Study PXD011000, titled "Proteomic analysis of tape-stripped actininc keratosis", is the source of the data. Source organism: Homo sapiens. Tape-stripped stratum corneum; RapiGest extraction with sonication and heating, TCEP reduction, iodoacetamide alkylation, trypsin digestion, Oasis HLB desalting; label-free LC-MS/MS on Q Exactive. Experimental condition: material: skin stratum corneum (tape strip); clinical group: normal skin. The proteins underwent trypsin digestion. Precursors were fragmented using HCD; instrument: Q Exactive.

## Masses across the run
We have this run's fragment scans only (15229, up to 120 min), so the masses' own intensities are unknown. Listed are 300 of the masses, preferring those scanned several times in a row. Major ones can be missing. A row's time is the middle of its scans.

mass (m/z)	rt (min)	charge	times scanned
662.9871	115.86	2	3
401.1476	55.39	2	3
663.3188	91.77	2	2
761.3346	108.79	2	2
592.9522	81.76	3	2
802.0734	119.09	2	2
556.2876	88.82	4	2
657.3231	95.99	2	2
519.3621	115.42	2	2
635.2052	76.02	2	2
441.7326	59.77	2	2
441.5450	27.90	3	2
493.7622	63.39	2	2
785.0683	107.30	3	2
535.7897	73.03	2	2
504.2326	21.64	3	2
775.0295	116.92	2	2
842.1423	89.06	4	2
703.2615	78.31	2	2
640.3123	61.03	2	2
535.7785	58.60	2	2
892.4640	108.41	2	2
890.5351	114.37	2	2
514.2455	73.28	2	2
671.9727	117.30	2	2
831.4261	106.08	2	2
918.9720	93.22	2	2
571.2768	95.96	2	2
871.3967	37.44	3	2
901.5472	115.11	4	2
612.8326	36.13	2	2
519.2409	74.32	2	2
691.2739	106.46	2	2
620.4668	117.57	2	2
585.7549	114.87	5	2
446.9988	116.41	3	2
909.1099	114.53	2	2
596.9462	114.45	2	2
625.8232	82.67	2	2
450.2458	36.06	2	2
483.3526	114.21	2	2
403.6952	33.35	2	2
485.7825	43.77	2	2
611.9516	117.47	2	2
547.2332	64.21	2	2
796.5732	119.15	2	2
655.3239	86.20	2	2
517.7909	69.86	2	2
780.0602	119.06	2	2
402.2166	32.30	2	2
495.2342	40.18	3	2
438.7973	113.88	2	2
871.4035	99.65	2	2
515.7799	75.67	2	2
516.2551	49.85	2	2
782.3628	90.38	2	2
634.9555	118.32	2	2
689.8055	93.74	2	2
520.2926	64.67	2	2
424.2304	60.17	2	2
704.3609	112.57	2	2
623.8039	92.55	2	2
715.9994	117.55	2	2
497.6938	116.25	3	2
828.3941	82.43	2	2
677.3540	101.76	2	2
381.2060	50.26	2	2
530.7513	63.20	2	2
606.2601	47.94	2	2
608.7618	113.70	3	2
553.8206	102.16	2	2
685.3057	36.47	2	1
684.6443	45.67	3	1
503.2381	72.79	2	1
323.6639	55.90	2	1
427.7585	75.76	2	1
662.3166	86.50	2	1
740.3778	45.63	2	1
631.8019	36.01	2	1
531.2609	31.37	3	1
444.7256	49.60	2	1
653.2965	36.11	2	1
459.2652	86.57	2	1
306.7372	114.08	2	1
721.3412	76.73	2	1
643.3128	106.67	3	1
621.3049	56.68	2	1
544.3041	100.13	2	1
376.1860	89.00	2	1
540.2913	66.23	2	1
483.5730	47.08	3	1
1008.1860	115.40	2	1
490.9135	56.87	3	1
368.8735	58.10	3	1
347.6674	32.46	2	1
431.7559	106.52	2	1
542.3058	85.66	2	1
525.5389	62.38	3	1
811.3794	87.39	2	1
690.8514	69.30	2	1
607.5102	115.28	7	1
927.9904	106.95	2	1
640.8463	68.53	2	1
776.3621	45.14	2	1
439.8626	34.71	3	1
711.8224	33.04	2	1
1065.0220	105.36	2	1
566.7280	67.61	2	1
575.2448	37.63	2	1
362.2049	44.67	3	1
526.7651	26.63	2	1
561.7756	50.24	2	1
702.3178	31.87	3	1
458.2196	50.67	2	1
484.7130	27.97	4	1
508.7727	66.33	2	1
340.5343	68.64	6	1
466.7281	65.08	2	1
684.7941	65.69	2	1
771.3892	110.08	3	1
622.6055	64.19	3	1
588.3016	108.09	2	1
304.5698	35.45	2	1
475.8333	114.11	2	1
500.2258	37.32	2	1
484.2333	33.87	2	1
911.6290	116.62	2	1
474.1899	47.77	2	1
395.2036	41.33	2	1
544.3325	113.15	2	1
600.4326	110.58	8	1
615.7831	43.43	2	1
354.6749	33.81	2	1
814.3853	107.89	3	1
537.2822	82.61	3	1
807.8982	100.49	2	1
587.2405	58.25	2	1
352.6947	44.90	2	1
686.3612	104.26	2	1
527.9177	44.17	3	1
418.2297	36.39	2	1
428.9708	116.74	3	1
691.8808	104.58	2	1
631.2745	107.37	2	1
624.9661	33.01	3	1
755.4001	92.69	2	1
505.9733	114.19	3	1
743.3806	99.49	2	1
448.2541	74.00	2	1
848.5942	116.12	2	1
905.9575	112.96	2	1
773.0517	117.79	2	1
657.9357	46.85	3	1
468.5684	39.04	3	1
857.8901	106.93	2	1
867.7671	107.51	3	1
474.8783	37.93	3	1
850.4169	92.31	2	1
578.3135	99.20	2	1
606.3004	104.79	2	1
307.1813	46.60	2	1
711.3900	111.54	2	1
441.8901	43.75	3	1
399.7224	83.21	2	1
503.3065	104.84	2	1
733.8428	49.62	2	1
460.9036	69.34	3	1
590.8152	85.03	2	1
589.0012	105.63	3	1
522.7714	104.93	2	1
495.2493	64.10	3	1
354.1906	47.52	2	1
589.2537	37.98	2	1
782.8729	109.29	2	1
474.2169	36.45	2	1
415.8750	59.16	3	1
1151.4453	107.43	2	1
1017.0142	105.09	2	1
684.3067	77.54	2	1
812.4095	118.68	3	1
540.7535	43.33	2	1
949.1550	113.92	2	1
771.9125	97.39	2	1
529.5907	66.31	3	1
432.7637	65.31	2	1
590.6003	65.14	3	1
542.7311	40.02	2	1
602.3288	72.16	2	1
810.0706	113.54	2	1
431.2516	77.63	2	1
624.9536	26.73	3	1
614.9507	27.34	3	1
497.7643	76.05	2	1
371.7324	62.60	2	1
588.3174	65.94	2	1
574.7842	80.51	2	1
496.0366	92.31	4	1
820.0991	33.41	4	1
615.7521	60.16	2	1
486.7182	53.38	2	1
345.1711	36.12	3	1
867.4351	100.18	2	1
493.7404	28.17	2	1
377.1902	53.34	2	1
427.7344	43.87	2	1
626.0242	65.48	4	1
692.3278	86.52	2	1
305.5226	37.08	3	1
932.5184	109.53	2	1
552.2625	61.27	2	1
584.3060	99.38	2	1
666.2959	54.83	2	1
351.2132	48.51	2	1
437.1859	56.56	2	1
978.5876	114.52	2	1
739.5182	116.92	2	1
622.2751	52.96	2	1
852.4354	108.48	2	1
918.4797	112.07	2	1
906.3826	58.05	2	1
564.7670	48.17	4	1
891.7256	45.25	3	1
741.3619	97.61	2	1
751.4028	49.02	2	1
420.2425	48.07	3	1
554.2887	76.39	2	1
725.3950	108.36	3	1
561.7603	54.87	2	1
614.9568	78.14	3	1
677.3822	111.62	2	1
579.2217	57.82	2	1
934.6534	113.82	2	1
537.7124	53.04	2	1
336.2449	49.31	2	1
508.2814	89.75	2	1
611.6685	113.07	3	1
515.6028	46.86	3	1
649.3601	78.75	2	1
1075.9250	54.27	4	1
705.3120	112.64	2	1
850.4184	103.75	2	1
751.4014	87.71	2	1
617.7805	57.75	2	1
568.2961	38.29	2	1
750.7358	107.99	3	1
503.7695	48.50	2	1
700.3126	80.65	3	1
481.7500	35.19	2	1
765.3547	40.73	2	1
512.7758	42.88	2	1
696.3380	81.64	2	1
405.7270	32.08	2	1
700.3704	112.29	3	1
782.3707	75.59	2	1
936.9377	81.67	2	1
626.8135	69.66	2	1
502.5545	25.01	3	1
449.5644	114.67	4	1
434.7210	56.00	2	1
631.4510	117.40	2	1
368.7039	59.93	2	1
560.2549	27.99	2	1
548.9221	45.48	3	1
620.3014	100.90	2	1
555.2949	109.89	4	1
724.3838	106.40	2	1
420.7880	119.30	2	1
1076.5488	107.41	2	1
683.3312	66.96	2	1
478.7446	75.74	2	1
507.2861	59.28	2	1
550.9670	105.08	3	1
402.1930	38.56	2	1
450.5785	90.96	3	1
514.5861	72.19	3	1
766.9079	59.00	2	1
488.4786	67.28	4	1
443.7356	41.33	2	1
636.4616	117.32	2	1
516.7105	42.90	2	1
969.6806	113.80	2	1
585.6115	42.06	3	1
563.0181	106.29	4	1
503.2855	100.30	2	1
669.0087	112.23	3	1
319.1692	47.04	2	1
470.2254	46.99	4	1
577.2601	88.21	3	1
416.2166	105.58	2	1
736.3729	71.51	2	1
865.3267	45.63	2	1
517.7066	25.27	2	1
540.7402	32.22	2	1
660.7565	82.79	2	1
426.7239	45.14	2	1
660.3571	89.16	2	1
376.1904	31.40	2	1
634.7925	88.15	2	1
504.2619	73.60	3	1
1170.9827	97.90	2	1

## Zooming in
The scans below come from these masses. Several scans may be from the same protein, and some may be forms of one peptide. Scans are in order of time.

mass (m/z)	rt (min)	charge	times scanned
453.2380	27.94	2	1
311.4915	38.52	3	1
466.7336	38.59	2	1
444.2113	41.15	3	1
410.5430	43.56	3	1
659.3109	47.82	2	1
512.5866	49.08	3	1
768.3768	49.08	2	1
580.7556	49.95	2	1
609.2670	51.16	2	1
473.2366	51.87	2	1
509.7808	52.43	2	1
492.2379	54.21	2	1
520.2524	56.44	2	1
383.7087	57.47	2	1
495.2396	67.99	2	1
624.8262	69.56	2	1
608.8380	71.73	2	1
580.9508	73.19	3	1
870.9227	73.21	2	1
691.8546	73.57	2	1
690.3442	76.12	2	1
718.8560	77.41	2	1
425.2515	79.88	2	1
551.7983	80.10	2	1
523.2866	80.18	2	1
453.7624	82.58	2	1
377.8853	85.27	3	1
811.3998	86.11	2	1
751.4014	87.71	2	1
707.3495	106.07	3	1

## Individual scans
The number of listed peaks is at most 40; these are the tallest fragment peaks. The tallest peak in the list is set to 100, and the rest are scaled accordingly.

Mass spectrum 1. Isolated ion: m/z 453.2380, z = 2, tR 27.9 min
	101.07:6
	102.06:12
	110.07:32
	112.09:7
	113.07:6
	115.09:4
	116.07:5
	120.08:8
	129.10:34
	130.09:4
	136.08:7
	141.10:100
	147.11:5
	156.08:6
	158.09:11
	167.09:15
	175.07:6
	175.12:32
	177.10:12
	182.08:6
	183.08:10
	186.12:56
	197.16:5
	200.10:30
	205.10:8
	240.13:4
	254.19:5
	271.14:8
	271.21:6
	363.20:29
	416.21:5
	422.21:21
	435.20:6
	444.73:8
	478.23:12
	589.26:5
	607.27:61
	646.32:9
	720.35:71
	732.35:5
Assigned peaks: 175.12 -> y1 +R | 363.20 -> y3 +ST | 478.23 -> y4 +D | 607.27 -> y5 +E | 720.35 -> y6 +L | 186.12 -> b1 +[Carbamidomethyl]-K | 158.09 -> y1-NH3 | 589.26 -> y5-H2O | 271.21 -> a2 | 444.73 -> precursor-NH3^2 | 102.06 -> imm(E) | 112.09 -> imm(R-NH3)
Call: [Carbamidomethyl]-KLEDSTR, probability 85%; alternatively something else, probability 15%
Protein: Desmoplakin (DSP, P15924)

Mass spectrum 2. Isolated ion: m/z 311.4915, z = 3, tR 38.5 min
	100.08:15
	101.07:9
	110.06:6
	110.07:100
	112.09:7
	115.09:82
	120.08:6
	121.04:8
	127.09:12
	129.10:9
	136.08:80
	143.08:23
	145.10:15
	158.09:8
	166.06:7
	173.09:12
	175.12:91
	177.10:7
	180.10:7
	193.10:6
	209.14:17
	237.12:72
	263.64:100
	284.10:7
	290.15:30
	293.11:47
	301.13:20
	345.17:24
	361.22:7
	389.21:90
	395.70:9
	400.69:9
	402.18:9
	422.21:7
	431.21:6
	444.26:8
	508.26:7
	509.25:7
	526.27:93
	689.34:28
Assigned peaks: 175.12 -> y1 +R | 290.15 -> y2 +D | 389.21 -> y3 +V | 526.27 -> y4 +H | 263.64 -> y4^2 | 689.34 -> y5 +Y | 345.17 -> y5^2 | 395.70 -> y6^2 +T | 431.21 -> y7^2 +A | 143.08 -> b2 +AA | 158.09 -> y1-NH3 | 509.25 -> y4-NH3 | 422.21 -> y7-H2O^2 | 115.09 -> a2 | 145.10 -> AT-CO internal | 173.09 -> AT internal | 301.13 -> YH internal | 402.18 -> TYH internal | 110.07 -> imm(H) | 112.09 -> imm(R-NH3) | 136.08 -> imm(Y)
Call: AATYHVDR, probability 99%
Protein: Serpin B3 (SERPINB3, P29508) (or a close relative)

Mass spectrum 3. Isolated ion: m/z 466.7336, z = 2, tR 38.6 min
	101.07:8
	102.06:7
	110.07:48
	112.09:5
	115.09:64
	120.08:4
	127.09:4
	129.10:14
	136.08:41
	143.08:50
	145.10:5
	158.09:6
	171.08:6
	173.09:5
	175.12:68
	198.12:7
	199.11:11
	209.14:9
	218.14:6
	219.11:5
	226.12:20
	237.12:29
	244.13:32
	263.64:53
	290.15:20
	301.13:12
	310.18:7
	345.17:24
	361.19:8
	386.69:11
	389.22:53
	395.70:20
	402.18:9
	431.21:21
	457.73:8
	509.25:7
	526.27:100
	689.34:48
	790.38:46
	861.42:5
The same neutral mass as scan 2, at another charge and at about the same time. Shared peaks include that scan's y2, y3, y4, y4^2, y5, y5^2, y6^2 and y7^2.
Assigned peaks: 175.12 -> y1 +R | 290.15 -> y2 +D | 389.22 -> y3 +V | 526.27 -> y4 +H | 263.64 -> y4^2 | 689.34 -> y5 +Y | 345.17 -> y5^2 | 790.38 -> y6 +T | 395.70 -> y6^2 | 861.42 -> y7 +A | 431.21 -> y7^2 | 143.08 -> b2 +AA | 244.13 -> b3 +T | 158.09 -> y1-NH3 | 509.25 -> y4-NH3 | 386.69 -> y6-H2O^2 | 226.12 -> b3-H2O | 115.09 -> a2 | 457.73 -> precursor-H2O^2 | 145.10 -> AT-CO internal | 173.09 -> AT internal | 301.13 -> YH internal | 402.18 -> TYH internal | 110.07 -> imm(H) | 112.09 -> imm(R-NH3) | 136.08 -> imm(Y)
Call: AATYHVDR, probability 99%
Protein: Serpin B3 (SERPINB3, P29508) (or a close relative)

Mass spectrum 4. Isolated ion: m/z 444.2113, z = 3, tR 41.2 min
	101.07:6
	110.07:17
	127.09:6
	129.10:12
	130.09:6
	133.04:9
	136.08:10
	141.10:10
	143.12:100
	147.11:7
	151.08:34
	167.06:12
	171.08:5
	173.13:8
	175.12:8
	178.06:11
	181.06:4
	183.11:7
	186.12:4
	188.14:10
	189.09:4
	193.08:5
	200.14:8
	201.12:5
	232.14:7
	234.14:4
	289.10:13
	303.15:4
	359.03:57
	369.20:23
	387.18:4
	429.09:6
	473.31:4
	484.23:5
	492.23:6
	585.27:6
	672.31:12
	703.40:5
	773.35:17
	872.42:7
Assigned peaks: 175.12 -> y1 +R | 232.14 -> y2 +G | 369.20 -> y3 +H | 484.23 -> y4 +D | 585.27 -> y5 +T | 672.31 -> y6 +S | 773.35 -> y7 +T | 387.18 -> y7^2 | 872.42 -> y8 +V | 492.23 -> y9-NH3^2 | 143.12 -> a1 | 303.15 -> a2 | 171.08 -> TS-H2O internal | 173.13 -> VT-CO internal | 183.11 -> VT-H2O internal | 189.09 -> TS internal | 201.12 -> VT internal | 289.10 -> C[Carbamidomethyl]Q internal | 101.07 -> imm(Q) | 110.07 -> imm(H) | 133.04 -> imm(C(cam))
Call: [Carbamidomethyl]-LC[Carbamidomethyl]QVTSTDHGR, probability 70%; alternatively something else, probability 30%
Protein: Sialidase-2 (NEU2, Q9Y3R4), if the peptide is right

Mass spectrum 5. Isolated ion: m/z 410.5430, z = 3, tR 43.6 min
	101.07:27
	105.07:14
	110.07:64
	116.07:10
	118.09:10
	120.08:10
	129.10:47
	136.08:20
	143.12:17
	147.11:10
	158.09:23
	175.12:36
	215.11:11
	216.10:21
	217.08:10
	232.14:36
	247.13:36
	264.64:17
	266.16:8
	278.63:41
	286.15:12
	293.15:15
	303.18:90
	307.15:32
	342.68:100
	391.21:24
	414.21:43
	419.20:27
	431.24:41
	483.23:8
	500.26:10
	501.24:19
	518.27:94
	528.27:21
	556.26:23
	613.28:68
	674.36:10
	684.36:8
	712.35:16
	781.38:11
Assigned peaks: no ion series assigned
Call: no peptide assigned

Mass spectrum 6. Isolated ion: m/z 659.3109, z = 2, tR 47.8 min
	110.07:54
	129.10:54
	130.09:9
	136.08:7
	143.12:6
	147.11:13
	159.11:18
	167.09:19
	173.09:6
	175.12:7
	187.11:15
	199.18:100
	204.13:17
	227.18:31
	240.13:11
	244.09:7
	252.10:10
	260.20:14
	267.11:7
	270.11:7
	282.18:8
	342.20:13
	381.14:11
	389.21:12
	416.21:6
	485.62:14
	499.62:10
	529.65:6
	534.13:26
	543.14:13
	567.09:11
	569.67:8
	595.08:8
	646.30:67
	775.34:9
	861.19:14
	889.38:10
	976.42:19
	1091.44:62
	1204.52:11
Assigned peaks: 147.11 -> y1 +K | 389.21 -> y4 +GGQ | 646.30 -> y6 +PC[Carbamidomethyl] | 775.34 -> y7 +E | 889.38 -> y8 +N | 976.42 -> y9 +S | 1091.44 -> y10 +D | 1204.52 -> y11 +L | 227.18 -> b2 +IL | 342.20 -> b3 +D | 129.10 -> y1-H2O | 130.09 -> y1-NH3 | 199.18 -> a2 | 244.09 -> NE internal
Call: ILDSNEPC[Carbamidomethyl]GGQK, probability 99%
Protein: Alpha-2-macroglobulin-like protein 1 (A2ML1, A8K2U0)

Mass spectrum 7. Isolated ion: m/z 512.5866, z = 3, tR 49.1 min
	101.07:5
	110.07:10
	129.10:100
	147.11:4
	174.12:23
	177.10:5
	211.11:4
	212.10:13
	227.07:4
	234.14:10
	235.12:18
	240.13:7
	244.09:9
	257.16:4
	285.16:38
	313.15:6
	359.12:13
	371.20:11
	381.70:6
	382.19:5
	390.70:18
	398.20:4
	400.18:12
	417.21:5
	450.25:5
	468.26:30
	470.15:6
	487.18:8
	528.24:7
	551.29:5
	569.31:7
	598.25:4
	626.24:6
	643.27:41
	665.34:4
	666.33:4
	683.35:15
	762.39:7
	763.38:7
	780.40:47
Assigned peaks: 147.11 -> y1 +K | 234.14 -> y2 +S | 371.20 -> y3 +H | 468.26 -> y4 +P | 569.31 -> y5 +T | 683.35 -> y6 +N | 780.40 -> y7 +P | 390.70 -> y7^2 | 285.16 -> b2 +[Carbamidomethyl]-VQ | 400.18 -> b3 +D | 528.24 -> b4 +Q | 643.27 -> b5 +D | 177.10 -> y3-H2O^2 | 450.25 -> y4-H2O | 551.29 -> y5-H2O | 665.34 -> y6-H2O | 762.39 -> y7-H2O | 381.70 -> y7-H2O^2 | 382.19 -> y7-NH3^2 | 626.24 -> b5-NH3 | 129.10 -> a1 | 257.16 -> a2 | 212.10 -> PN internal | 235.12 -> PH internal | 244.09 -> QD internal | 313.15 -> PNT internal | 359.12 -> DQD internal | 487.18 -> QDQD internal | 101.07 -> imm(Q) | 110.07 -> imm(H)
Call: [Carbamidomethyl]-VQDQDLPNTPHSK, probability 75%; alternatively something else, probability 25%
Protein: Desmocollin-1 (DSC1, Q08554), if the peptide is right

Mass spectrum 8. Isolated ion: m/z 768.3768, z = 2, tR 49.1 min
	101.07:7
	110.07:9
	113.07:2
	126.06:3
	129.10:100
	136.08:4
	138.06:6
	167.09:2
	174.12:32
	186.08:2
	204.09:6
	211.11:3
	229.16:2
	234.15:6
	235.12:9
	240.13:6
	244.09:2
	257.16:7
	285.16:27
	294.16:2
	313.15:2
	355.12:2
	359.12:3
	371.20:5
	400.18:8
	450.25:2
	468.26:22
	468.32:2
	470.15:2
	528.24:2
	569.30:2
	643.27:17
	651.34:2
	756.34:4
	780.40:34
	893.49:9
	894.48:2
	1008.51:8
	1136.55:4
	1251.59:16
Assigned peaks: 234.15 -> y2 +SK | 371.20 -> y3 +H | 468.26 -> y4 +P | 569.30 -> y5 +T | 780.40 -> y7 +PN | 893.49 -> y8 +L | 1008.51 -> y9 +D | 1136.55 -> y10 +Q | 1251.59 -> y11 +D | 285.16 -> b2 +[Carbamidomethyl]-VQ | 400.18 -> b3 +D | 528.24 -> b4 +Q | 643.27 -> b5 +D | 756.34 -> b6 +L | 450.25 -> y4-H2O | 129.10 -> a1 | 257.16 -> a2 | 235.12 -> PH internal | 244.09 -> QD internal | 313.15 -> PNT internal | 359.12 -> DQD internal | 101.07 -> imm(Q) | 110.07 -> imm(H)
Call: [Carbamidomethyl]-VQDQDLPNTPHSK, probability 70%; alternatively something else, probability 30%
Protein: Desmocollin-1 (DSC1, Q08554), if the peptide is right

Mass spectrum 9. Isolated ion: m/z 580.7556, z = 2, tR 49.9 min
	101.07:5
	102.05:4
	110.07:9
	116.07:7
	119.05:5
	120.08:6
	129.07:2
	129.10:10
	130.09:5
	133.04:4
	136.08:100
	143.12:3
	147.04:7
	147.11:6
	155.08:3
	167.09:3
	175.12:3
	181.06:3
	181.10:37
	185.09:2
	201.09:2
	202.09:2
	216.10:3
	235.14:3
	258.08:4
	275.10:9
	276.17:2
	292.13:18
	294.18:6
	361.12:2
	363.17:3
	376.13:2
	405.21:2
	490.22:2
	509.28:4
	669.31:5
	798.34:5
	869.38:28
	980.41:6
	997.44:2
Assigned peaks: 147.11 -> y1 +K | 294.18 -> y2 +F | 509.28 -> y4 +SQ | 669.31 -> y5 +C[Carbamidomethyl] | 798.34 -> y6 +E | 869.38 -> y7 +A | 997.44 -> y8 +Q | 292.13 -> b2 +YQ | 363.17 -> b3 +A | 129.10 -> y1-H2O | 130.09 -> y1-NH3 | 276.17 -> y2-H2O | 405.21 -> y3-NH3 | 980.41 -> y8-NH3 | 490.22 -> y8-H2O^2 | 275.10 -> b2-NH3 | 201.09 -> AE internal | 216.10 -> SQ internal | 361.12 -> AEC[Carbamidomethyl] internal | 376.13 -> C[Carbamidomethyl]SQ internal | 101.07 -> imm(Q) | 102.05 -> imm(E) | 120.08 -> imm(F) | 133.04 -> imm(C(cam)) | 136.08 -> imm(Y)
Call: YQAEC[Carbamidomethyl]SQFK, probability 99%
Protein: Desmoplakin (DSP, P15924)

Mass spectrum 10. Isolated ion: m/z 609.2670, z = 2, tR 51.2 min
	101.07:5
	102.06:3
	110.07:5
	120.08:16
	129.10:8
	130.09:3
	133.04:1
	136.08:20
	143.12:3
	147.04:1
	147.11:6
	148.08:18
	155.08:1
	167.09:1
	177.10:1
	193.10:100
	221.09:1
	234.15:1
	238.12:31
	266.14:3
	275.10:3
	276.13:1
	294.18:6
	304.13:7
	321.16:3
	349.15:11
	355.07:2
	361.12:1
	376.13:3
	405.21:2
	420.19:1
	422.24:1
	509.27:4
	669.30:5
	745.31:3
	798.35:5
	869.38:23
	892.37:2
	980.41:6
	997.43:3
Against scan 9, this peptide measures about 57.02 Da heavier. The peaks in common include that scan's y1, y2, y4, y5, y6, y7 and y8. Moved by the same mass: scan 9's b2 to 349.15, b3 to 420.19.
Assigned peaks: 147.11 -> y1 +K | 294.18 -> y2 +F | 422.24 -> y3 +Q | 509.27 -> y4 +S | 669.30 -> y5 +C[Carbamidomethyl] | 798.35 -> y6 +E | 869.38 -> y7 +A | 997.43 -> y8 +Q | 221.09 -> b1 +[Carbamidomethyl]-Y | 349.15 -> b2 +Q | 420.19 -> b3 +A | 129.10 -> y1-H2O | 130.09 -> y1-NH3 | 405.21 -> y3-NH3 | 980.41 -> y8-NH3 | 193.10 -> a1 | 321.16 -> a2 | 276.13 -> QF internal | 361.12 -> AEC[Carbamidomethyl] internal | 376.13 -> C[Carbamidomethyl]SQ internal | 101.07 -> imm(Q) | 102.06 -> imm(E) | 120.08 -> imm(F) | 133.04 -> imm(C(cam)) | 136.08 -> imm(Y)
Call: [Carbamidomethyl]-YQAEC[Carbamidomethyl]SQFK, probability 90%
Protein: Desmoplakin (DSP, P15924)

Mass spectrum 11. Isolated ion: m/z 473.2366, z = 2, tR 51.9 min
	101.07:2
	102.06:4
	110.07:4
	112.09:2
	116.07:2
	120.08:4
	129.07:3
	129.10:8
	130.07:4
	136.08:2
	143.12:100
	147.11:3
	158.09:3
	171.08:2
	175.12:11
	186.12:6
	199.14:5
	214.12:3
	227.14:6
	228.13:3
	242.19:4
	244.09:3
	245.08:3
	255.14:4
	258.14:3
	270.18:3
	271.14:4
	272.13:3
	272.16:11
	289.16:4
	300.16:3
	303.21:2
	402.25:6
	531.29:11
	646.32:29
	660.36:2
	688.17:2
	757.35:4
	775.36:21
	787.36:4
Assigned peaks: 175.12 -> y1 +R | 289.16 -> y2 +N | 402.25 -> y3 +L | 531.29 -> y4 +E | 646.32 -> y5 +D | 775.36 -> y6 +E | 300.16 -> b2 +[Carbamidomethyl]-LE | 158.09 -> y1-NH3 | 272.13 -> y2-NH3 | 757.35 -> y6-H2O | 143.12 -> a1 | 272.16 -> a2 | 228.13 -> LN internal | 245.08 -> ED internal | 102.06 -> imm(E) | 112.09 -> imm(R-NH3)
Call: [Carbamidomethyl]-LEDELNR, probability 90%
Protein: Desmoplakin (DSP, P15924) (or a close relative)

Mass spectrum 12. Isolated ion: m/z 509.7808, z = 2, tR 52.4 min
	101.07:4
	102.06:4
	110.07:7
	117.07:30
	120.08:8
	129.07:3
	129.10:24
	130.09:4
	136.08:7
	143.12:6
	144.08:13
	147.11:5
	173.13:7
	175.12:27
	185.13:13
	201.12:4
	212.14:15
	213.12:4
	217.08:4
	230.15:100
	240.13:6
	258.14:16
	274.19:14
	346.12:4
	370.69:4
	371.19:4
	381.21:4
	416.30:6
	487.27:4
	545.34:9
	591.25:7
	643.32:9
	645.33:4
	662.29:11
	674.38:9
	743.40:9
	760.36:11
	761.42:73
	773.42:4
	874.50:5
Assigned peaks: 175.12 -> y1 +R | 416.30 -> y3 +IK | 545.34 -> y4 +E | 674.38 -> y5 +E | 761.42 -> y6 +S | 381.21 -> y6^2 | 874.50 -> y7 +L | 258.14 -> b2 +[Carbamidomethyl]-SL | 743.40 -> y6-H2O | 240.13 -> b2-H2O | 117.07 -> a1 | 230.15 -> a2 | 173.13 -> LS-CO internal | 201.12 -> LS internal | 217.08 -> SE internal | 346.12 -> SEE internal | 102.06 -> imm(E)
Call: [Carbamidomethyl]-SLSEEIKR, probability 80%; alternatively something else, probability 20%
Protein: Desmoplakin (DSP, P15924), if the peptide is right

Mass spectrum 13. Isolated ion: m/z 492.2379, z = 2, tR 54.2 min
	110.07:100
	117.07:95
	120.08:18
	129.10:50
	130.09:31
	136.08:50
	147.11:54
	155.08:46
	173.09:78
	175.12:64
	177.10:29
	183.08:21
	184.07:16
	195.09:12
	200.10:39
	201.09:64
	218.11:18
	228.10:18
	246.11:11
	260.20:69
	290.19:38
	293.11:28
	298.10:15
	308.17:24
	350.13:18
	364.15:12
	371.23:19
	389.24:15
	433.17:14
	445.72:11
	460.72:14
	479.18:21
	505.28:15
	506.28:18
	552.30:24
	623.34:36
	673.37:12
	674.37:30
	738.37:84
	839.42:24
Assigned peaks: 147.11 -> y1 +K | 260.20 -> y2 +L | 389.24 -> y3 +E | 552.30 -> y4 +Y | 623.34 -> y5 +A | 738.37 -> y6 +D | 839.42 -> y7 +T | 246.11 -> b2 +[Carbamidomethyl]-ST | 129.10 -> y1-H2O | 130.09 -> y1-NH3 | 371.23 -> y3-H2O | 228.10 -> b2-H2O | 117.07 -> a1 | 218.11 -> a2 | 293.11 -> YE internal | 350.13 -> DAY internal | 364.15 -> AYE internal | 479.18 -> DAYE internal | 136.08 -> imm(Y)
Call: [Carbamidomethyl]-STDAYELK, probability 85%; alternatively something else, probability 15%
Protein: Serpin B3 (SERPINB3, P29508) (or a close relative)

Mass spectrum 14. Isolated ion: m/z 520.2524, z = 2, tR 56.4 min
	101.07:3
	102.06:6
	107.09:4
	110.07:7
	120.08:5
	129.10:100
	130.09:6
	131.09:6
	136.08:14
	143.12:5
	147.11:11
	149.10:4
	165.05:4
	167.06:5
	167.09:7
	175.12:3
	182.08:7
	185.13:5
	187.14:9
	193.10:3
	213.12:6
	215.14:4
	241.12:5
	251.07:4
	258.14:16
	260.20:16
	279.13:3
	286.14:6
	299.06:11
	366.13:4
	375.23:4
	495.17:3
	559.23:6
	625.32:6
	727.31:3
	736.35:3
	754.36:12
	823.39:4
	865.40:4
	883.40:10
Assigned peaks: 147.11 -> y1 +K | 260.20 -> y2 +L | 375.23 -> y3 +D | 625.32 -> y5 +SY | 754.36 -> y6 +E | 883.40 -> y7 +E | 286.14 -> b2 +[Carbamidomethyl]-VE | 130.09 -> y1-NH3 | 736.35 -> y6-H2O | 865.40 -> y7-H2O | 129.10 -> a1 | 258.14 -> a2 | 366.13 -> SYD internal | 495.17 -> ESYD internal | 102.06 -> imm(E) | 136.08 -> imm(Y)
Call: [Carbamidomethyl]-VEESYDLK, probability 85%; alternatively something else, probability 15%
Protein: Serpin B3 (SERPINB3, P29508)

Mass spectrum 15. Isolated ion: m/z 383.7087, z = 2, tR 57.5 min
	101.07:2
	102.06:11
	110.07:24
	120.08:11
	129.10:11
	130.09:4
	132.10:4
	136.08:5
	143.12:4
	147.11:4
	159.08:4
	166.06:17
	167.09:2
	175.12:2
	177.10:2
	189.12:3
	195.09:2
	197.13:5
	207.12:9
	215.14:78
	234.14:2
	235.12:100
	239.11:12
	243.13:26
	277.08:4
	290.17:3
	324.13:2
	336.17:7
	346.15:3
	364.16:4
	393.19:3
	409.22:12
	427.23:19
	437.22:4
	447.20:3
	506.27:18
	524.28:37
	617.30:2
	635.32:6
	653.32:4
Assigned peaks: 132.10 -> y1 +L | 189.12 -> y2 +G | 290.17 -> y3 +T | 427.23 -> y4 +H | 524.28 -> y5 +P | 653.32 -> y6 +E | 243.13 -> b2 +IE | 635.32 -> b6 | 409.22 -> y4-H2O | 506.27 -> y5-H2O | 617.30 -> b6-H2O | 215.14 -> a2 | 159.08 -> TG internal | 207.12 -> PH-CO internal | 235.12 -> PH internal | 239.11 -> HT internal | 336.17 -> PHT internal | 346.15 -> EPH-H2O internal | 364.16 -> EPH internal | 393.19 -> PHTG internal | 102.06 -> imm(E) | 110.07 -> imm(H)
Call: IEPHTGL, probability 99%
Protein: Desmoplakin (DSP, P15924)

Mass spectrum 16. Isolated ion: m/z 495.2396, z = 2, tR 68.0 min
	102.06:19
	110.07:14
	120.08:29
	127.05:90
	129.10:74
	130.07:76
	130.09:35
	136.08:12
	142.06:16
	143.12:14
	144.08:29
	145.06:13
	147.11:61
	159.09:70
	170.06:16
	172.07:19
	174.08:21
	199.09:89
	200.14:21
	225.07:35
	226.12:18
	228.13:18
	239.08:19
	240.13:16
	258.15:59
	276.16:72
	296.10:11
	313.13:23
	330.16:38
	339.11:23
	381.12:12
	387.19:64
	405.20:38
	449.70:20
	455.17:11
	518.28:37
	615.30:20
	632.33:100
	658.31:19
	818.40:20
Assigned peaks: 147.11 -> y1 +K | 276.16 -> y2 +E | 405.20 -> y3 +E | 518.28 -> y4 +I | 632.33 -> y5 +N | 818.40 -> y6 +W | 172.07 -> b1 +[Carbamidomethyl]-N | 129.10 -> y1-H2O | 130.09 -> y1-NH3 | 258.15 -> y2-H2O | 387.19 -> y3-H2O | 615.30 -> y5-NH3 | 455.17 -> b3-NH3 | 144.08 -> a1 | 330.16 -> a2 | 200.14 -> NI-CO internal | 228.13 -> NI internal | 102.06 -> imm(E) | 159.09 -> imm(W)
Call: [Carbamidomethyl]-NWNIEEK, probability 90%
Protein: Desmocollin-1 (DSC1, Q08554)

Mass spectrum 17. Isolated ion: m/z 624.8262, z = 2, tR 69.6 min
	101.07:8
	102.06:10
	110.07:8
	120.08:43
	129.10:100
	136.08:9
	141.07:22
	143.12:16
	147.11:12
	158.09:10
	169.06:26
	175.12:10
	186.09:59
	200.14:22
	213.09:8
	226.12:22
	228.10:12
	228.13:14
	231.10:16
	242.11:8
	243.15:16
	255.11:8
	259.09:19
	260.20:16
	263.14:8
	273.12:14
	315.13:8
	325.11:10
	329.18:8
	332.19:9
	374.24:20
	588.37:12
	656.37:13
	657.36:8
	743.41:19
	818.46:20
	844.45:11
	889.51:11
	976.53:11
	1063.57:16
Assigned peaks: 260.20 -> y2 +KL | 374.24 -> y3 +N | 588.37 -> y5 +TI | 818.46 -> y7 +TE | 889.51 -> y8 +A | 976.53 -> y9 +S | 1063.57 -> y10 +S | 186.09 -> b2 +AN | 273.12 -> b3 +S | 169.06 -> b2-NH3 | 255.11 -> b3-H2O | 158.09 -> a2 | 329.18 -> TIN internal | 102.06 -> imm(E)
Call: ANSSATETINKL, probability 99%
Protein: Desmoplakin (DSP, P15924)

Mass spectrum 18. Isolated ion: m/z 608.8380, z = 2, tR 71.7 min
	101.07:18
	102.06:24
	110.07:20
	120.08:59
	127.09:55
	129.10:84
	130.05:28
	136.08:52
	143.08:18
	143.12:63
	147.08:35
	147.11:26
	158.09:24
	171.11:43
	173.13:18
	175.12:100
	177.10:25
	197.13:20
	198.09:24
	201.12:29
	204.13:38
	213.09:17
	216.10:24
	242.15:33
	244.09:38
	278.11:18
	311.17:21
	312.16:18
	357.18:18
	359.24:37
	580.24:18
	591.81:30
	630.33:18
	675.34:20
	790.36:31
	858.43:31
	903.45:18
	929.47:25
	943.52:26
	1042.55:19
Assigned peaks: no ion series assigned
Call: none found

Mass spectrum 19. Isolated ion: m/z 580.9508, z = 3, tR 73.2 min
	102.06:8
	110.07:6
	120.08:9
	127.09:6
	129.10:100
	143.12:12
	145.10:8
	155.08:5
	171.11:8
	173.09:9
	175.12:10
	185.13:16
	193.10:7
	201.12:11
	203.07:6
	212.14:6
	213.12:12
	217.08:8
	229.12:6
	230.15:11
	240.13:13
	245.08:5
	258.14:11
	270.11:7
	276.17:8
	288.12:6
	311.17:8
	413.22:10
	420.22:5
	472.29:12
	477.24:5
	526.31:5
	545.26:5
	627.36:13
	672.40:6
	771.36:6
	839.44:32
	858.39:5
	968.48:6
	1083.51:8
Assigned peaks: 175.12 -> y1 +R | 276.17 -> y2 +T | 413.22 -> y3 +H | 526.31 -> y4 +L | 627.36 -> y5 +T | 839.44 -> y7 +PD | 420.22 -> y7^2 | 968.48 -> y8 +E | 1083.51 -> y9 +D | 258.14 -> b2 +[Carbamidomethyl]-VT | 545.26 -> b5 +ATD | 240.13 -> b2-H2O | 311.17 -> b3-H2O | 129.10 -> a1 | 230.15 -> a2 | 145.10 -> TA-CO internal | 155.08 -> TA-H2O internal | 173.09 -> TA internal | 201.12 -> DL-CO internal | 217.08 -> TD internal | 229.12 -> DL internal | 245.08 -> DE internal | 270.11 -> ATD-H2O internal | 288.12 -> ATD internal | 102.06 -> imm(E) | 110.07 -> imm(H)
Call: [Carbamidomethyl]-VTATDLDEPDTLHTR, probability 70%; alternatively something else, probability 30%
Protein: Desmocollin-1 (DSC1, Q08554), if the peptide is right

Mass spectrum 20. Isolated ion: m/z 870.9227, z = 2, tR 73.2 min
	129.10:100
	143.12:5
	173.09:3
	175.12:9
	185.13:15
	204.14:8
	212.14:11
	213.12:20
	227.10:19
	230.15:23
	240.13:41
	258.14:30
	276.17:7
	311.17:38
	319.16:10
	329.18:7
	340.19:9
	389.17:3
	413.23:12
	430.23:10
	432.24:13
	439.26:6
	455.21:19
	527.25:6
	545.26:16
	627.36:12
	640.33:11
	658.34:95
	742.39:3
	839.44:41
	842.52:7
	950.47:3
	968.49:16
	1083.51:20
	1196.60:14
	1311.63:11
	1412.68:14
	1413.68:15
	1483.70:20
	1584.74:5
Assigned peaks: 175.12 -> y1 +R | 276.17 -> y2 +T | 413.23 -> y3 +H | 627.36 -> y5 +TL | 742.39 -> y6 +D | 839.44 -> y7 +P | 968.49 -> y8 +E | 1083.51 -> y9 +D | 1196.60 -> y10 +L | 1311.63 -> y11 +D | 1412.68 -> y12 +T | 1483.70 -> y13 +A | 1584.74 -> y14 +T | 258.14 -> b2 +[Carbamidomethyl]-VT | 329.18 -> b3 +A | 430.23 -> b4 +T | 545.26 -> b5 +D | 658.34 -> b6 +L | 950.47 -> y8-H2O | 240.13 -> b2-H2O | 311.17 -> b3-H2O | 527.25 -> b5-H2O | 640.33 -> b6-H2O | 129.10 -> a1 | 230.15 -> a2 | 173.09 -> TA internal | 227.10 -> EP internal | 389.17 -> TATD internal | 455.21 -> LDEP internal | 1413.68 -> y12+i
Call: [Carbamidomethyl]-VTATDLDEPDTLHTR, probability 85%; alternatively something else, probability 15%
Protein: Desmocollin-1 (DSC1, Q08554)

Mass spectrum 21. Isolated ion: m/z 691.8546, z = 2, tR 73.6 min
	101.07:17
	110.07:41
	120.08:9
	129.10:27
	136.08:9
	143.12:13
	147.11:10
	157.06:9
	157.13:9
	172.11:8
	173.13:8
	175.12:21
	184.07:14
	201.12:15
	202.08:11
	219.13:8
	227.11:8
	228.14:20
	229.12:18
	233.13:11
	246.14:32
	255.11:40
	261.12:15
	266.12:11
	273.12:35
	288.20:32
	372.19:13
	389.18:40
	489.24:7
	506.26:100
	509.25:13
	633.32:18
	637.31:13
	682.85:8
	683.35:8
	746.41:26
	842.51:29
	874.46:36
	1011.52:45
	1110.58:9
Assigned peaks: 175.12 -> y1 +R | 288.20 -> y2 +L | 633.32 -> y5 +SEE | 746.41 -> y6 +L | 874.46 -> y7 +Q | 1011.52 -> y8 +H | 506.26 -> y8^2 | 202.08 -> b2 +[Carbamidomethyl]-GS | 273.12 -> b3 +A | 372.19 -> b4 +V | 509.25 -> b5 +H | 637.31 -> b6 +Q | 184.07 -> b2-H2O | 255.11 -> b3-H2O | 682.85 -> precursor-H2O^2 | 683.35 -> precursor-NH3^2 | 173.13 -> LS-CO internal | 201.12 -> LS internal | 266.12 -> HQ internal | 101.07 -> imm(Q) | 110.07 -> imm(H)
Call: [Carbamidomethyl]-GSAVHQLSEELR, probability 70%; alternatively something else, probability 30%
Protein: Epiplakin (EPPK1, P58107), if the peptide is right

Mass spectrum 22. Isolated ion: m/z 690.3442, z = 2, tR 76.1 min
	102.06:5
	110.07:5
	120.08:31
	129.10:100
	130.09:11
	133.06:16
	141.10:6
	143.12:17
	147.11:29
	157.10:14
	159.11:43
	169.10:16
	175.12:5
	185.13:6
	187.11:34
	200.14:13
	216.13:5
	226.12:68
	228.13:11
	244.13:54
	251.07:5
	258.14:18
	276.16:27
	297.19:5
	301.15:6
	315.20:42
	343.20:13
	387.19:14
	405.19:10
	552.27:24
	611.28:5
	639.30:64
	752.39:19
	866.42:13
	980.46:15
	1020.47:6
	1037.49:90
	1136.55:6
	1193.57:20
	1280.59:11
Assigned peaks: 147.11 -> y1 +K | 276.16 -> y2 +E | 405.19 -> y3 +E | 552.27 -> y4 +F | 639.30 -> y5 +S | 752.39 -> y6 +I | 866.42 -> y7 +N | 980.46 -> y8 +N | 1037.49 -> y9 +G | 1136.55 -> y10 +V | 1193.57 -> y11 +G | 1280.59 -> y12 +S | 187.11 -> b2 +VS | 244.13 -> b3 +G | 343.20 -> b4 +V | 129.10 -> y1-H2O | 130.09 -> y1-NH3 | 258.14 -> y2-H2O | 387.19 -> y3-H2O | 1020.47 -> y9-NH3 | 169.10 -> b2-H2O | 226.12 -> b3-H2O | 611.28 -> b7-NH3 | 159.11 -> a2 | 216.13 -> a3 | 315.20 -> a4 | 157.10 -> GV internal | 200.14 -> NI-CO internal | 228.13 -> NI internal | 301.15 -> SGVG internal | 102.06 -> imm(E) | 120.08 -> imm(F)
Call: VSGVGNNISFEEK, probability 99%
Protein: Alpha-2-macroglobulin-like protein 1 (A2ML1, A8K2U0)

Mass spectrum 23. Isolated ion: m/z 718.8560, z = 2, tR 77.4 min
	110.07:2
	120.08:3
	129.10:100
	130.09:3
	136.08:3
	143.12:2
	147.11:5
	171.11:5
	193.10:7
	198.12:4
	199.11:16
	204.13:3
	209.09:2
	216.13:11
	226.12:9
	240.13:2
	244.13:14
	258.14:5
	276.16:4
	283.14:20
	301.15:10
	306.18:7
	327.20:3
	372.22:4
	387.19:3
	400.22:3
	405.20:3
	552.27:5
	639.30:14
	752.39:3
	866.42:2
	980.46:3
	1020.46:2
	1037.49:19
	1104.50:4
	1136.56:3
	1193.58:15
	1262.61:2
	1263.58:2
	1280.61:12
Relative to scan 22, this peptide measures about 57.02 Da heavier. Recurring here: that scan's y5, y6, y7, y8, y9, y10, y11 and y12. Moved by the same mass: that scan's b2 to 244.13, b3 to 301.15, b4 to 400.22.
Assigned peaks: 147.11 -> y1 +K | 276.16 -> y2 +E | 405.20 -> y3 +E | 552.27 -> y4 +F | 639.30 -> y5 +S | 752.39 -> y6 +I | 866.42 -> y7 +N | 980.46 -> y8 +N | 1037.49 -> y9 +G | 1136.56 -> y10 +V | 1193.58 -> y11 +G | 1280.61 -> y12 +S | 244.13 -> b2 +[Carbamidomethyl]-VS | 301.15 -> b3 +G | 400.22 -> b4 +V | 130.09 -> y1-NH3 | 258.14 -> y2-H2O | 387.19 -> y3-H2O | 1020.46 -> y9-NH3 | 1262.61 -> y12-H2O | 1263.58 -> y12-NH3 | 226.12 -> b2-H2O | 283.14 -> b3-H2O | 129.10 -> a1 | 216.13 -> a2 | 372.22 -> a4 | 120.08 -> imm(F)
Call: [Carbamidomethyl]-VSGVGNNISFEEK, probability 80%; alternatively something else, probability 20%
Protein: Alpha-2-macroglobulin-like protein 1 (A2ML1, A8K2U0), if the peptide is right

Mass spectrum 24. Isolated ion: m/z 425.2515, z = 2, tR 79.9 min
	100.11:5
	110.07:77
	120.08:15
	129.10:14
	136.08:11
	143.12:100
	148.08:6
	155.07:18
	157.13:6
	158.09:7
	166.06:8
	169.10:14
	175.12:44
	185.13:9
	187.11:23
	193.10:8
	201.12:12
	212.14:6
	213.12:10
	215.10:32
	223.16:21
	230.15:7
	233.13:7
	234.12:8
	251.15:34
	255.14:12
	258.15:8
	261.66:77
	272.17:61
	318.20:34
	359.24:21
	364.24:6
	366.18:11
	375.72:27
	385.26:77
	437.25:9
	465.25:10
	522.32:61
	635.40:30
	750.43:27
Assigned peaks: 175.12 -> y1 +R | 272.17 -> y2 +P | 385.26 -> y3 +L | 522.32 -> y4 +H | 261.66 -> y4^2 | 635.40 -> y5 +L | 318.20 -> y5^2 | 750.43 -> y6 +D | 375.72 -> y6^2 | 215.10 -> b2 +VD | 465.25 -> b4 +LH | 158.09 -> y1-NH3 | 255.14 -> y2-NH3 | 187.11 -> a2 | 437.25 -> a4 | 223.16 -> LH-CO internal | 251.15 -> LH internal | 364.24 -> LHL internal | 366.18 -> DLH internal | 110.07 -> imm(H)
Call: VDLHLPR, probability 99%
Protein: Serpin B3 (SERPINB3, P29508) (or a close relative)

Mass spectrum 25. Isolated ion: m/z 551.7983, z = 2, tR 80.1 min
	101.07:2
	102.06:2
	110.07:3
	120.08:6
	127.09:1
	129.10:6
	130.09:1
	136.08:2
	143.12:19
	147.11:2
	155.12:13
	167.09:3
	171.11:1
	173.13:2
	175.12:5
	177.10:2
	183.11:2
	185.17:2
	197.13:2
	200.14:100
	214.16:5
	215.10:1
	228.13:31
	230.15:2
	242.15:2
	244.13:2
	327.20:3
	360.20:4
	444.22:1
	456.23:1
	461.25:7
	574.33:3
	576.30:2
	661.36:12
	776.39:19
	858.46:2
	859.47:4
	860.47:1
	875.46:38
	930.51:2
Assigned peaks: 175.12 -> y1 +R | 360.20 -> y3 +GQ | 461.25 -> y4 +T | 574.33 -> y5 +I | 661.36 -> y6 +S | 776.39 -> y7 +D | 875.46 -> y8 +V | 228.13 -> b2 +[Carbamidomethyl]-GI | 327.20 -> b3 +V | 444.22 -> y4-NH3 | 200.14 -> a2 | 215.10 -> VD internal | 101.07 -> imm(Q)
Call: [Carbamidomethyl]-GIVDSITGQR, probability 70%; alternatively something else, probability 30%
Protein: Desmoplakin (DSP, P15924), if the peptide is right

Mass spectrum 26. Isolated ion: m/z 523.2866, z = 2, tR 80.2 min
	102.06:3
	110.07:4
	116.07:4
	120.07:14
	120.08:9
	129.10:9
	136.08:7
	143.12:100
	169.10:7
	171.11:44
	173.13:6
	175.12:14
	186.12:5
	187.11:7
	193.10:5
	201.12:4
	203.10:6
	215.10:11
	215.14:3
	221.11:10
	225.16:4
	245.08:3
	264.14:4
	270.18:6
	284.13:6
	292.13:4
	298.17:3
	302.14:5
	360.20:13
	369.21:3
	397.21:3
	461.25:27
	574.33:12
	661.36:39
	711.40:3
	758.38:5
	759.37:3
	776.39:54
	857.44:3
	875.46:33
Assigned peaks: 175.12 -> y1 +R | 360.20 -> y3 +GQ | 461.25 -> y4 +T | 574.33 -> y5 +I | 661.36 -> y6 +S | 776.39 -> y7 +D | 875.46 -> y8 +V | 171.11 -> b2 +GI | 270.18 -> b3 +V | 758.38 -> y7-H2O | 857.44 -> y8-H2O | 143.12 -> a2 | 173.13 -> SI-CO internal | 187.11 -> VD-CO internal | 201.12 -> SI internal | 215.10 -> VD internal | 215.14 -> IT internal | 284.13 -> VDS-H2O internal | 302.14 -> VDS internal
Call: GIVDSITGQR, probability 99%
Protein: Desmoplakin (DSP, P15924)

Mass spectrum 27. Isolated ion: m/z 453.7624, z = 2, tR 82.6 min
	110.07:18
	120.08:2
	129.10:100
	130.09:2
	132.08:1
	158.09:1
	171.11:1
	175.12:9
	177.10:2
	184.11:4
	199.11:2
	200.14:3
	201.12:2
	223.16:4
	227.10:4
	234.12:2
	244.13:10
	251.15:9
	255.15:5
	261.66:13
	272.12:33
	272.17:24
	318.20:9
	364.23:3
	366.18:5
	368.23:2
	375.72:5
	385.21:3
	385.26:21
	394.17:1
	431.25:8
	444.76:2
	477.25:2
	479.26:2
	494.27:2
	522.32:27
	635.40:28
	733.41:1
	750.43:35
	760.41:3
Against scan 24, the neutral mass is about 57.02 Da heavier. Shared peaks include scan 24's y2, y3, y4, y4^2, y5, y5^2, y6 and y6^2. Shifted by that mass: scan 24's b2 to 272.12.
Assigned peaks: 175.12 -> y1 +R | 272.17 -> y2 +P | 385.26 -> y3 +L | 522.32 -> y4 +H | 261.66 -> y4^2 | 635.40 -> y5 +L | 318.20 -> y5^2 | 750.43 -> y6 +D | 375.72 -> y6^2 | 272.12 -> b2 +[Carbamidomethyl]-VD | 385.21 -> b3 +L | 158.09 -> y1-NH3 | 255.15 -> y2-NH3 | 368.23 -> y3-NH3 | 129.10 -> a1 | 244.13 -> a2 | 444.76 -> precursor-H2O^2 | 223.16 -> LH-CO internal | 251.15 -> LH internal | 364.23 -> LHL internal | 366.18 -> DLH internal | 479.26 -> DLHL internal | 110.07 -> imm(H)
Call: [Carbamidomethyl]-VDLHLPR, probability 85%; alternatively something else, probability 15%
Protein: Serpin B3 (SERPINB3, P29508) (or a close relative)

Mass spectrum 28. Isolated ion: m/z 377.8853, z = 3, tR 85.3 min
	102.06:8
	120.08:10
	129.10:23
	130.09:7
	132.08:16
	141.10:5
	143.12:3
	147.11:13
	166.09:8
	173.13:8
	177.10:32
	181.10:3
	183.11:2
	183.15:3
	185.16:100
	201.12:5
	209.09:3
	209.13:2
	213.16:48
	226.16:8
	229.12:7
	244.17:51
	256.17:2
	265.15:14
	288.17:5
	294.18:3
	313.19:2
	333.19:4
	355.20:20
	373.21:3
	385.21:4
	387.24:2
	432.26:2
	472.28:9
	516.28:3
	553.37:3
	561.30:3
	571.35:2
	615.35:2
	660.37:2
Assigned peaks: 147.11 -> y1 +K | 244.17 -> y2 +P | 373.21 -> y3 +E | 472.28 -> y4 +V | 571.35 -> y5 +V | 333.19 -> b2 +[Carbamidomethyl]-FK | 432.26 -> b3 +V | 561.30 -> b4 +E | 660.37 -> b5 +V | 129.10 -> y1-H2O | 130.09 -> y1-NH3 | 226.16 -> y2-H2O | 355.20 -> y3-H2O | 177.10 -> a1 | 102.06 -> imm(E) | 120.08 -> imm(F)
Call: [Carbamidomethyl]-FKVEVVEPK, probability 70%; alternatively something else, probability 30%
Protein: Alpha-2-macroglobulin-like protein 1 (A2ML1, A8K2U0), if the peptide is right

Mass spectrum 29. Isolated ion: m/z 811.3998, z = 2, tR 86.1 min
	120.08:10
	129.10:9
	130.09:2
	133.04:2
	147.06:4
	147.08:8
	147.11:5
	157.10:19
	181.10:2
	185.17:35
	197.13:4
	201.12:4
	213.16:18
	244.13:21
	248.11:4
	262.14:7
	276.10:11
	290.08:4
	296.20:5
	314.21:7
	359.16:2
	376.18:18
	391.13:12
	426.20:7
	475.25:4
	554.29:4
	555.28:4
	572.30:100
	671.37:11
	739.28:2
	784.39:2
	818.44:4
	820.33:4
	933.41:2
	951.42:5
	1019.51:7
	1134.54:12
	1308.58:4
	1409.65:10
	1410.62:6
Assigned peaks: no ion series assigned
Call: none found

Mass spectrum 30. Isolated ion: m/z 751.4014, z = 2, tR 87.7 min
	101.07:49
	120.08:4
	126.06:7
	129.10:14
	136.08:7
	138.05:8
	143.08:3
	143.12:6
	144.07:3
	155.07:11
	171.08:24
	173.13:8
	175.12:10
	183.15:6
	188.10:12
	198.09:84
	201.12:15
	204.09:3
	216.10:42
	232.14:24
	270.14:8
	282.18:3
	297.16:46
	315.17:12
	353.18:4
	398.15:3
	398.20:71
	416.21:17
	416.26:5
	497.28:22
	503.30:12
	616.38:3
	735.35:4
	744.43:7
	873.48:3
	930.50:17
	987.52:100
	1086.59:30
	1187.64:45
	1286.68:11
Assigned peaks: 175.12 -> y1 +R | 232.14 -> y2 +G | 416.26 -> y4 +AI | 503.30 -> y5 +S | 616.38 -> y6 +I | 744.43 -> y7 +Q | 873.48 -> y8 +E | 930.50 -> y9 +G | 987.52 -> y10 +G | 1086.59 -> y11 +V | 1187.64 -> y12 +T | 216.10 -> b2 +[Carbamidomethyl]-AS | 315.17 -> b3 +V | 416.21 -> b4 +T | 198.09 -> b2-H2O | 297.16 -> b3-H2O | 398.20 -> b4-H2O | 497.28 -> b5-H2O | 101.07 -> a1 | 188.10 -> a2 | 173.13 -> VT-CO internal | 201.12 -> VT internal
Call: [Carbamidomethyl]-ASVTVGGEQISAIGR, probability 75%; alternatively something else, probability 25%
Protein: D-aminoacyl-tRNA deacylase 1 (DTD1, Q8TEA8), if the peptide is right

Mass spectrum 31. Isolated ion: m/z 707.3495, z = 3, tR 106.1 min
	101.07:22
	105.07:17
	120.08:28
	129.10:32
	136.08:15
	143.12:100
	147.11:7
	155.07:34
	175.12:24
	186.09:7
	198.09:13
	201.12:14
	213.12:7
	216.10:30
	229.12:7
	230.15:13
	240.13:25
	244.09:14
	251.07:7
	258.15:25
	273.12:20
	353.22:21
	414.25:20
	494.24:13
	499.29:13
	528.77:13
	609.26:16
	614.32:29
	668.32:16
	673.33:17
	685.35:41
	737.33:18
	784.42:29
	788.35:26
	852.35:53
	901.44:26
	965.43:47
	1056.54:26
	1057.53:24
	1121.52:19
Assigned peaks: 175.12 -> y1 +R | 494.24 -> y4 +M[Oxidation]AT | 609.26 -> y5 +D | 737.33 -> y6 +Q | 852.35 -> y7 +D | 965.43 -> y8 +I | 1121.52 -> y10 +GV | 258.15 -> b2 +[Carbamidomethyl]-LS | 499.29 -> b4 +LQ | 614.32 -> b5 +D | 685.35 -> b6 +A | 784.42 -> b7 +V | 1056.54 -> b10 +SQG | 673.33 -> y6-CH4SO | 788.35 -> y7-CH4SO | 901.44 -> y8-CH4SO | 1057.53 -> y10-CH4SO | 240.13 -> b2-H2O | 353.22 -> b3-H2O | 668.32 -> b6-NH3 | 143.12 -> a1 | 230.15 -> a2 | 186.09 -> QG internal | 198.09 -> SQ-H2O internal | 201.12 -> SL internal | 216.10 -> SQ internal | 229.12 -> ID internal | 244.09 -> QD internal | 273.12 -> SQG internal | 101.07 -> imm(Q)
Call: [Carbamidomethyl]-LSLQDAVSQGVIDQDM[Oxidation]ATR, probability 75%; alternatively something else, probability 25%
Protein: Desmoplakin (DSP, P15924), if the peptide is right

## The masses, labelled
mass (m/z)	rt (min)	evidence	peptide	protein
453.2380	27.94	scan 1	[Carbamidomethyl]-KLEDSTR	DSP
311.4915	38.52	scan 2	AATYHVDR	SERPINB3 (or a close relative)
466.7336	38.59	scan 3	AATYHVDR	SERPINB3 (or a close relative)
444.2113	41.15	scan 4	[Carbamidomethyl]-LC[Carbamidomethyl]QVTSTDHGR (uncertain)	NEU2, if the peptide is right
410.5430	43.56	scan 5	unlabelled	-
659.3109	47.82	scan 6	ILDSNEPC[Carbamidomethyl]GGQK	A2ML1
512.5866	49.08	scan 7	[Carbamidomethyl]-VQDQDLPNTPHSK (uncertain)	DSC1, if the peptide is right
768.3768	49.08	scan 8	[Carbamidomethyl]-VQDQDLPNTPHSK (uncertain)	DSC1, if the peptide is right
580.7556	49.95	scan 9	YQAEC[Carbamidomethyl]SQFK	DSP
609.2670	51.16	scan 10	[Carbamidomethyl]-YQAEC[Carbamidomethyl]SQFK	DSP
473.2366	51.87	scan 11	[Carbamidomethyl]-LEDELNR	DSP (or a close relative)
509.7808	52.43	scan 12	[Carbamidomethyl]-SLSEEIKR (uncertain)	DSP, if the peptide is right
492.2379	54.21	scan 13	[Carbamidomethyl]-STDAYELK	SERPINB3 (or a close relative)
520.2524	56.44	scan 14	[Carbamidomethyl]-VEESYDLK	SERPINB3
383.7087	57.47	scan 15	IEPHTGL	DSP
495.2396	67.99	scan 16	[Carbamidomethyl]-NWNIEEK	DSC1
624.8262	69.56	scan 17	ANSSATETINKL	DSP
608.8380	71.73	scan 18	unlabelled	-
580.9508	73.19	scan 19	[Carbamidomethyl]-VTATDLDEPDTLHTR (uncertain)	DSC1, if the peptide is right
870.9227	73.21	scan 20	[Carbamidomethyl]-VTATDLDEPDTLHTR	DSC1
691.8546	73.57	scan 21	[Carbamidomethyl]-GSAVHQLSEELR (uncertain)	EPPK1, if the peptide is right
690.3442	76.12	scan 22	VSGVGNNISFEEK	A2ML1
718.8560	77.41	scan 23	[Carbamidomethyl]-VSGVGNNISFEEK (uncertain)	A2ML1, if the peptide is right
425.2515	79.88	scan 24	VDLHLPR	SERPINB3 (or a close relative)
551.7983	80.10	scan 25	[Carbamidomethyl]-GIVDSITGQR (uncertain)	DSP, if the peptide is right
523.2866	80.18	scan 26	GIVDSITGQR	DSP
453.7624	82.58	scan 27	[Carbamidomethyl]-VDLHLPR	SERPINB3 (or a close relative)
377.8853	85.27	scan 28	[Carbamidomethyl]-FKVEVVEPK (uncertain)	A2ML1, if the peptide is right
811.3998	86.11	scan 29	unlabelled	-
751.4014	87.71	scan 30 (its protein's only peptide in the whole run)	[Carbamidomethyl]-ASVTVGGEQISAIGR (uncertain)	DTD1, if the peptide is right (rests on one peptide)
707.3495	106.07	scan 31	[Carbamidomethyl]-LSLQDAVSQGVIDQDM[Oxidation]ATR (uncertain)	DSP, if the peptide is right

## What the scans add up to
- Scans 1, 9, 10, 11, 15, 17 and 26: 6 peptides of Desmoplakin (DSP, P15924). These scans cover residues 1065-1073, 1517-1528, 1832-1838, 1916-1922, 2192-2198 and 2640-2649 of its 2871 residues. 1 of the peptides could also come from a close relative. Scans 12, 25 and 31 may belong here too.
- Scans 2, 3, 13, 14, 24 and 27: 4 peptides of Serpin B3 (SERPINB3, P29508). These scans cover residues 70-77, 95-102, 280-286 and 289-296 of its 390 residues. 3 of the peptides could also come from a close relative.
- Scans 6 and 22: 2 peptides of Alpha-2-macroglobulin-like protein 1 (A2ML1, A8K2U0). These scans cover residues 98-110 and 874-885 of its 1454 residues. Scans 23 and 28 may belong here too.
- Scans 16 and 20: 2 peptides of Desmocollin-1 (DSC1, Q08554). These scans cover residues 264-278 and 618-624 of its 894 residues. Scans 7, 8 and 19 may belong here too.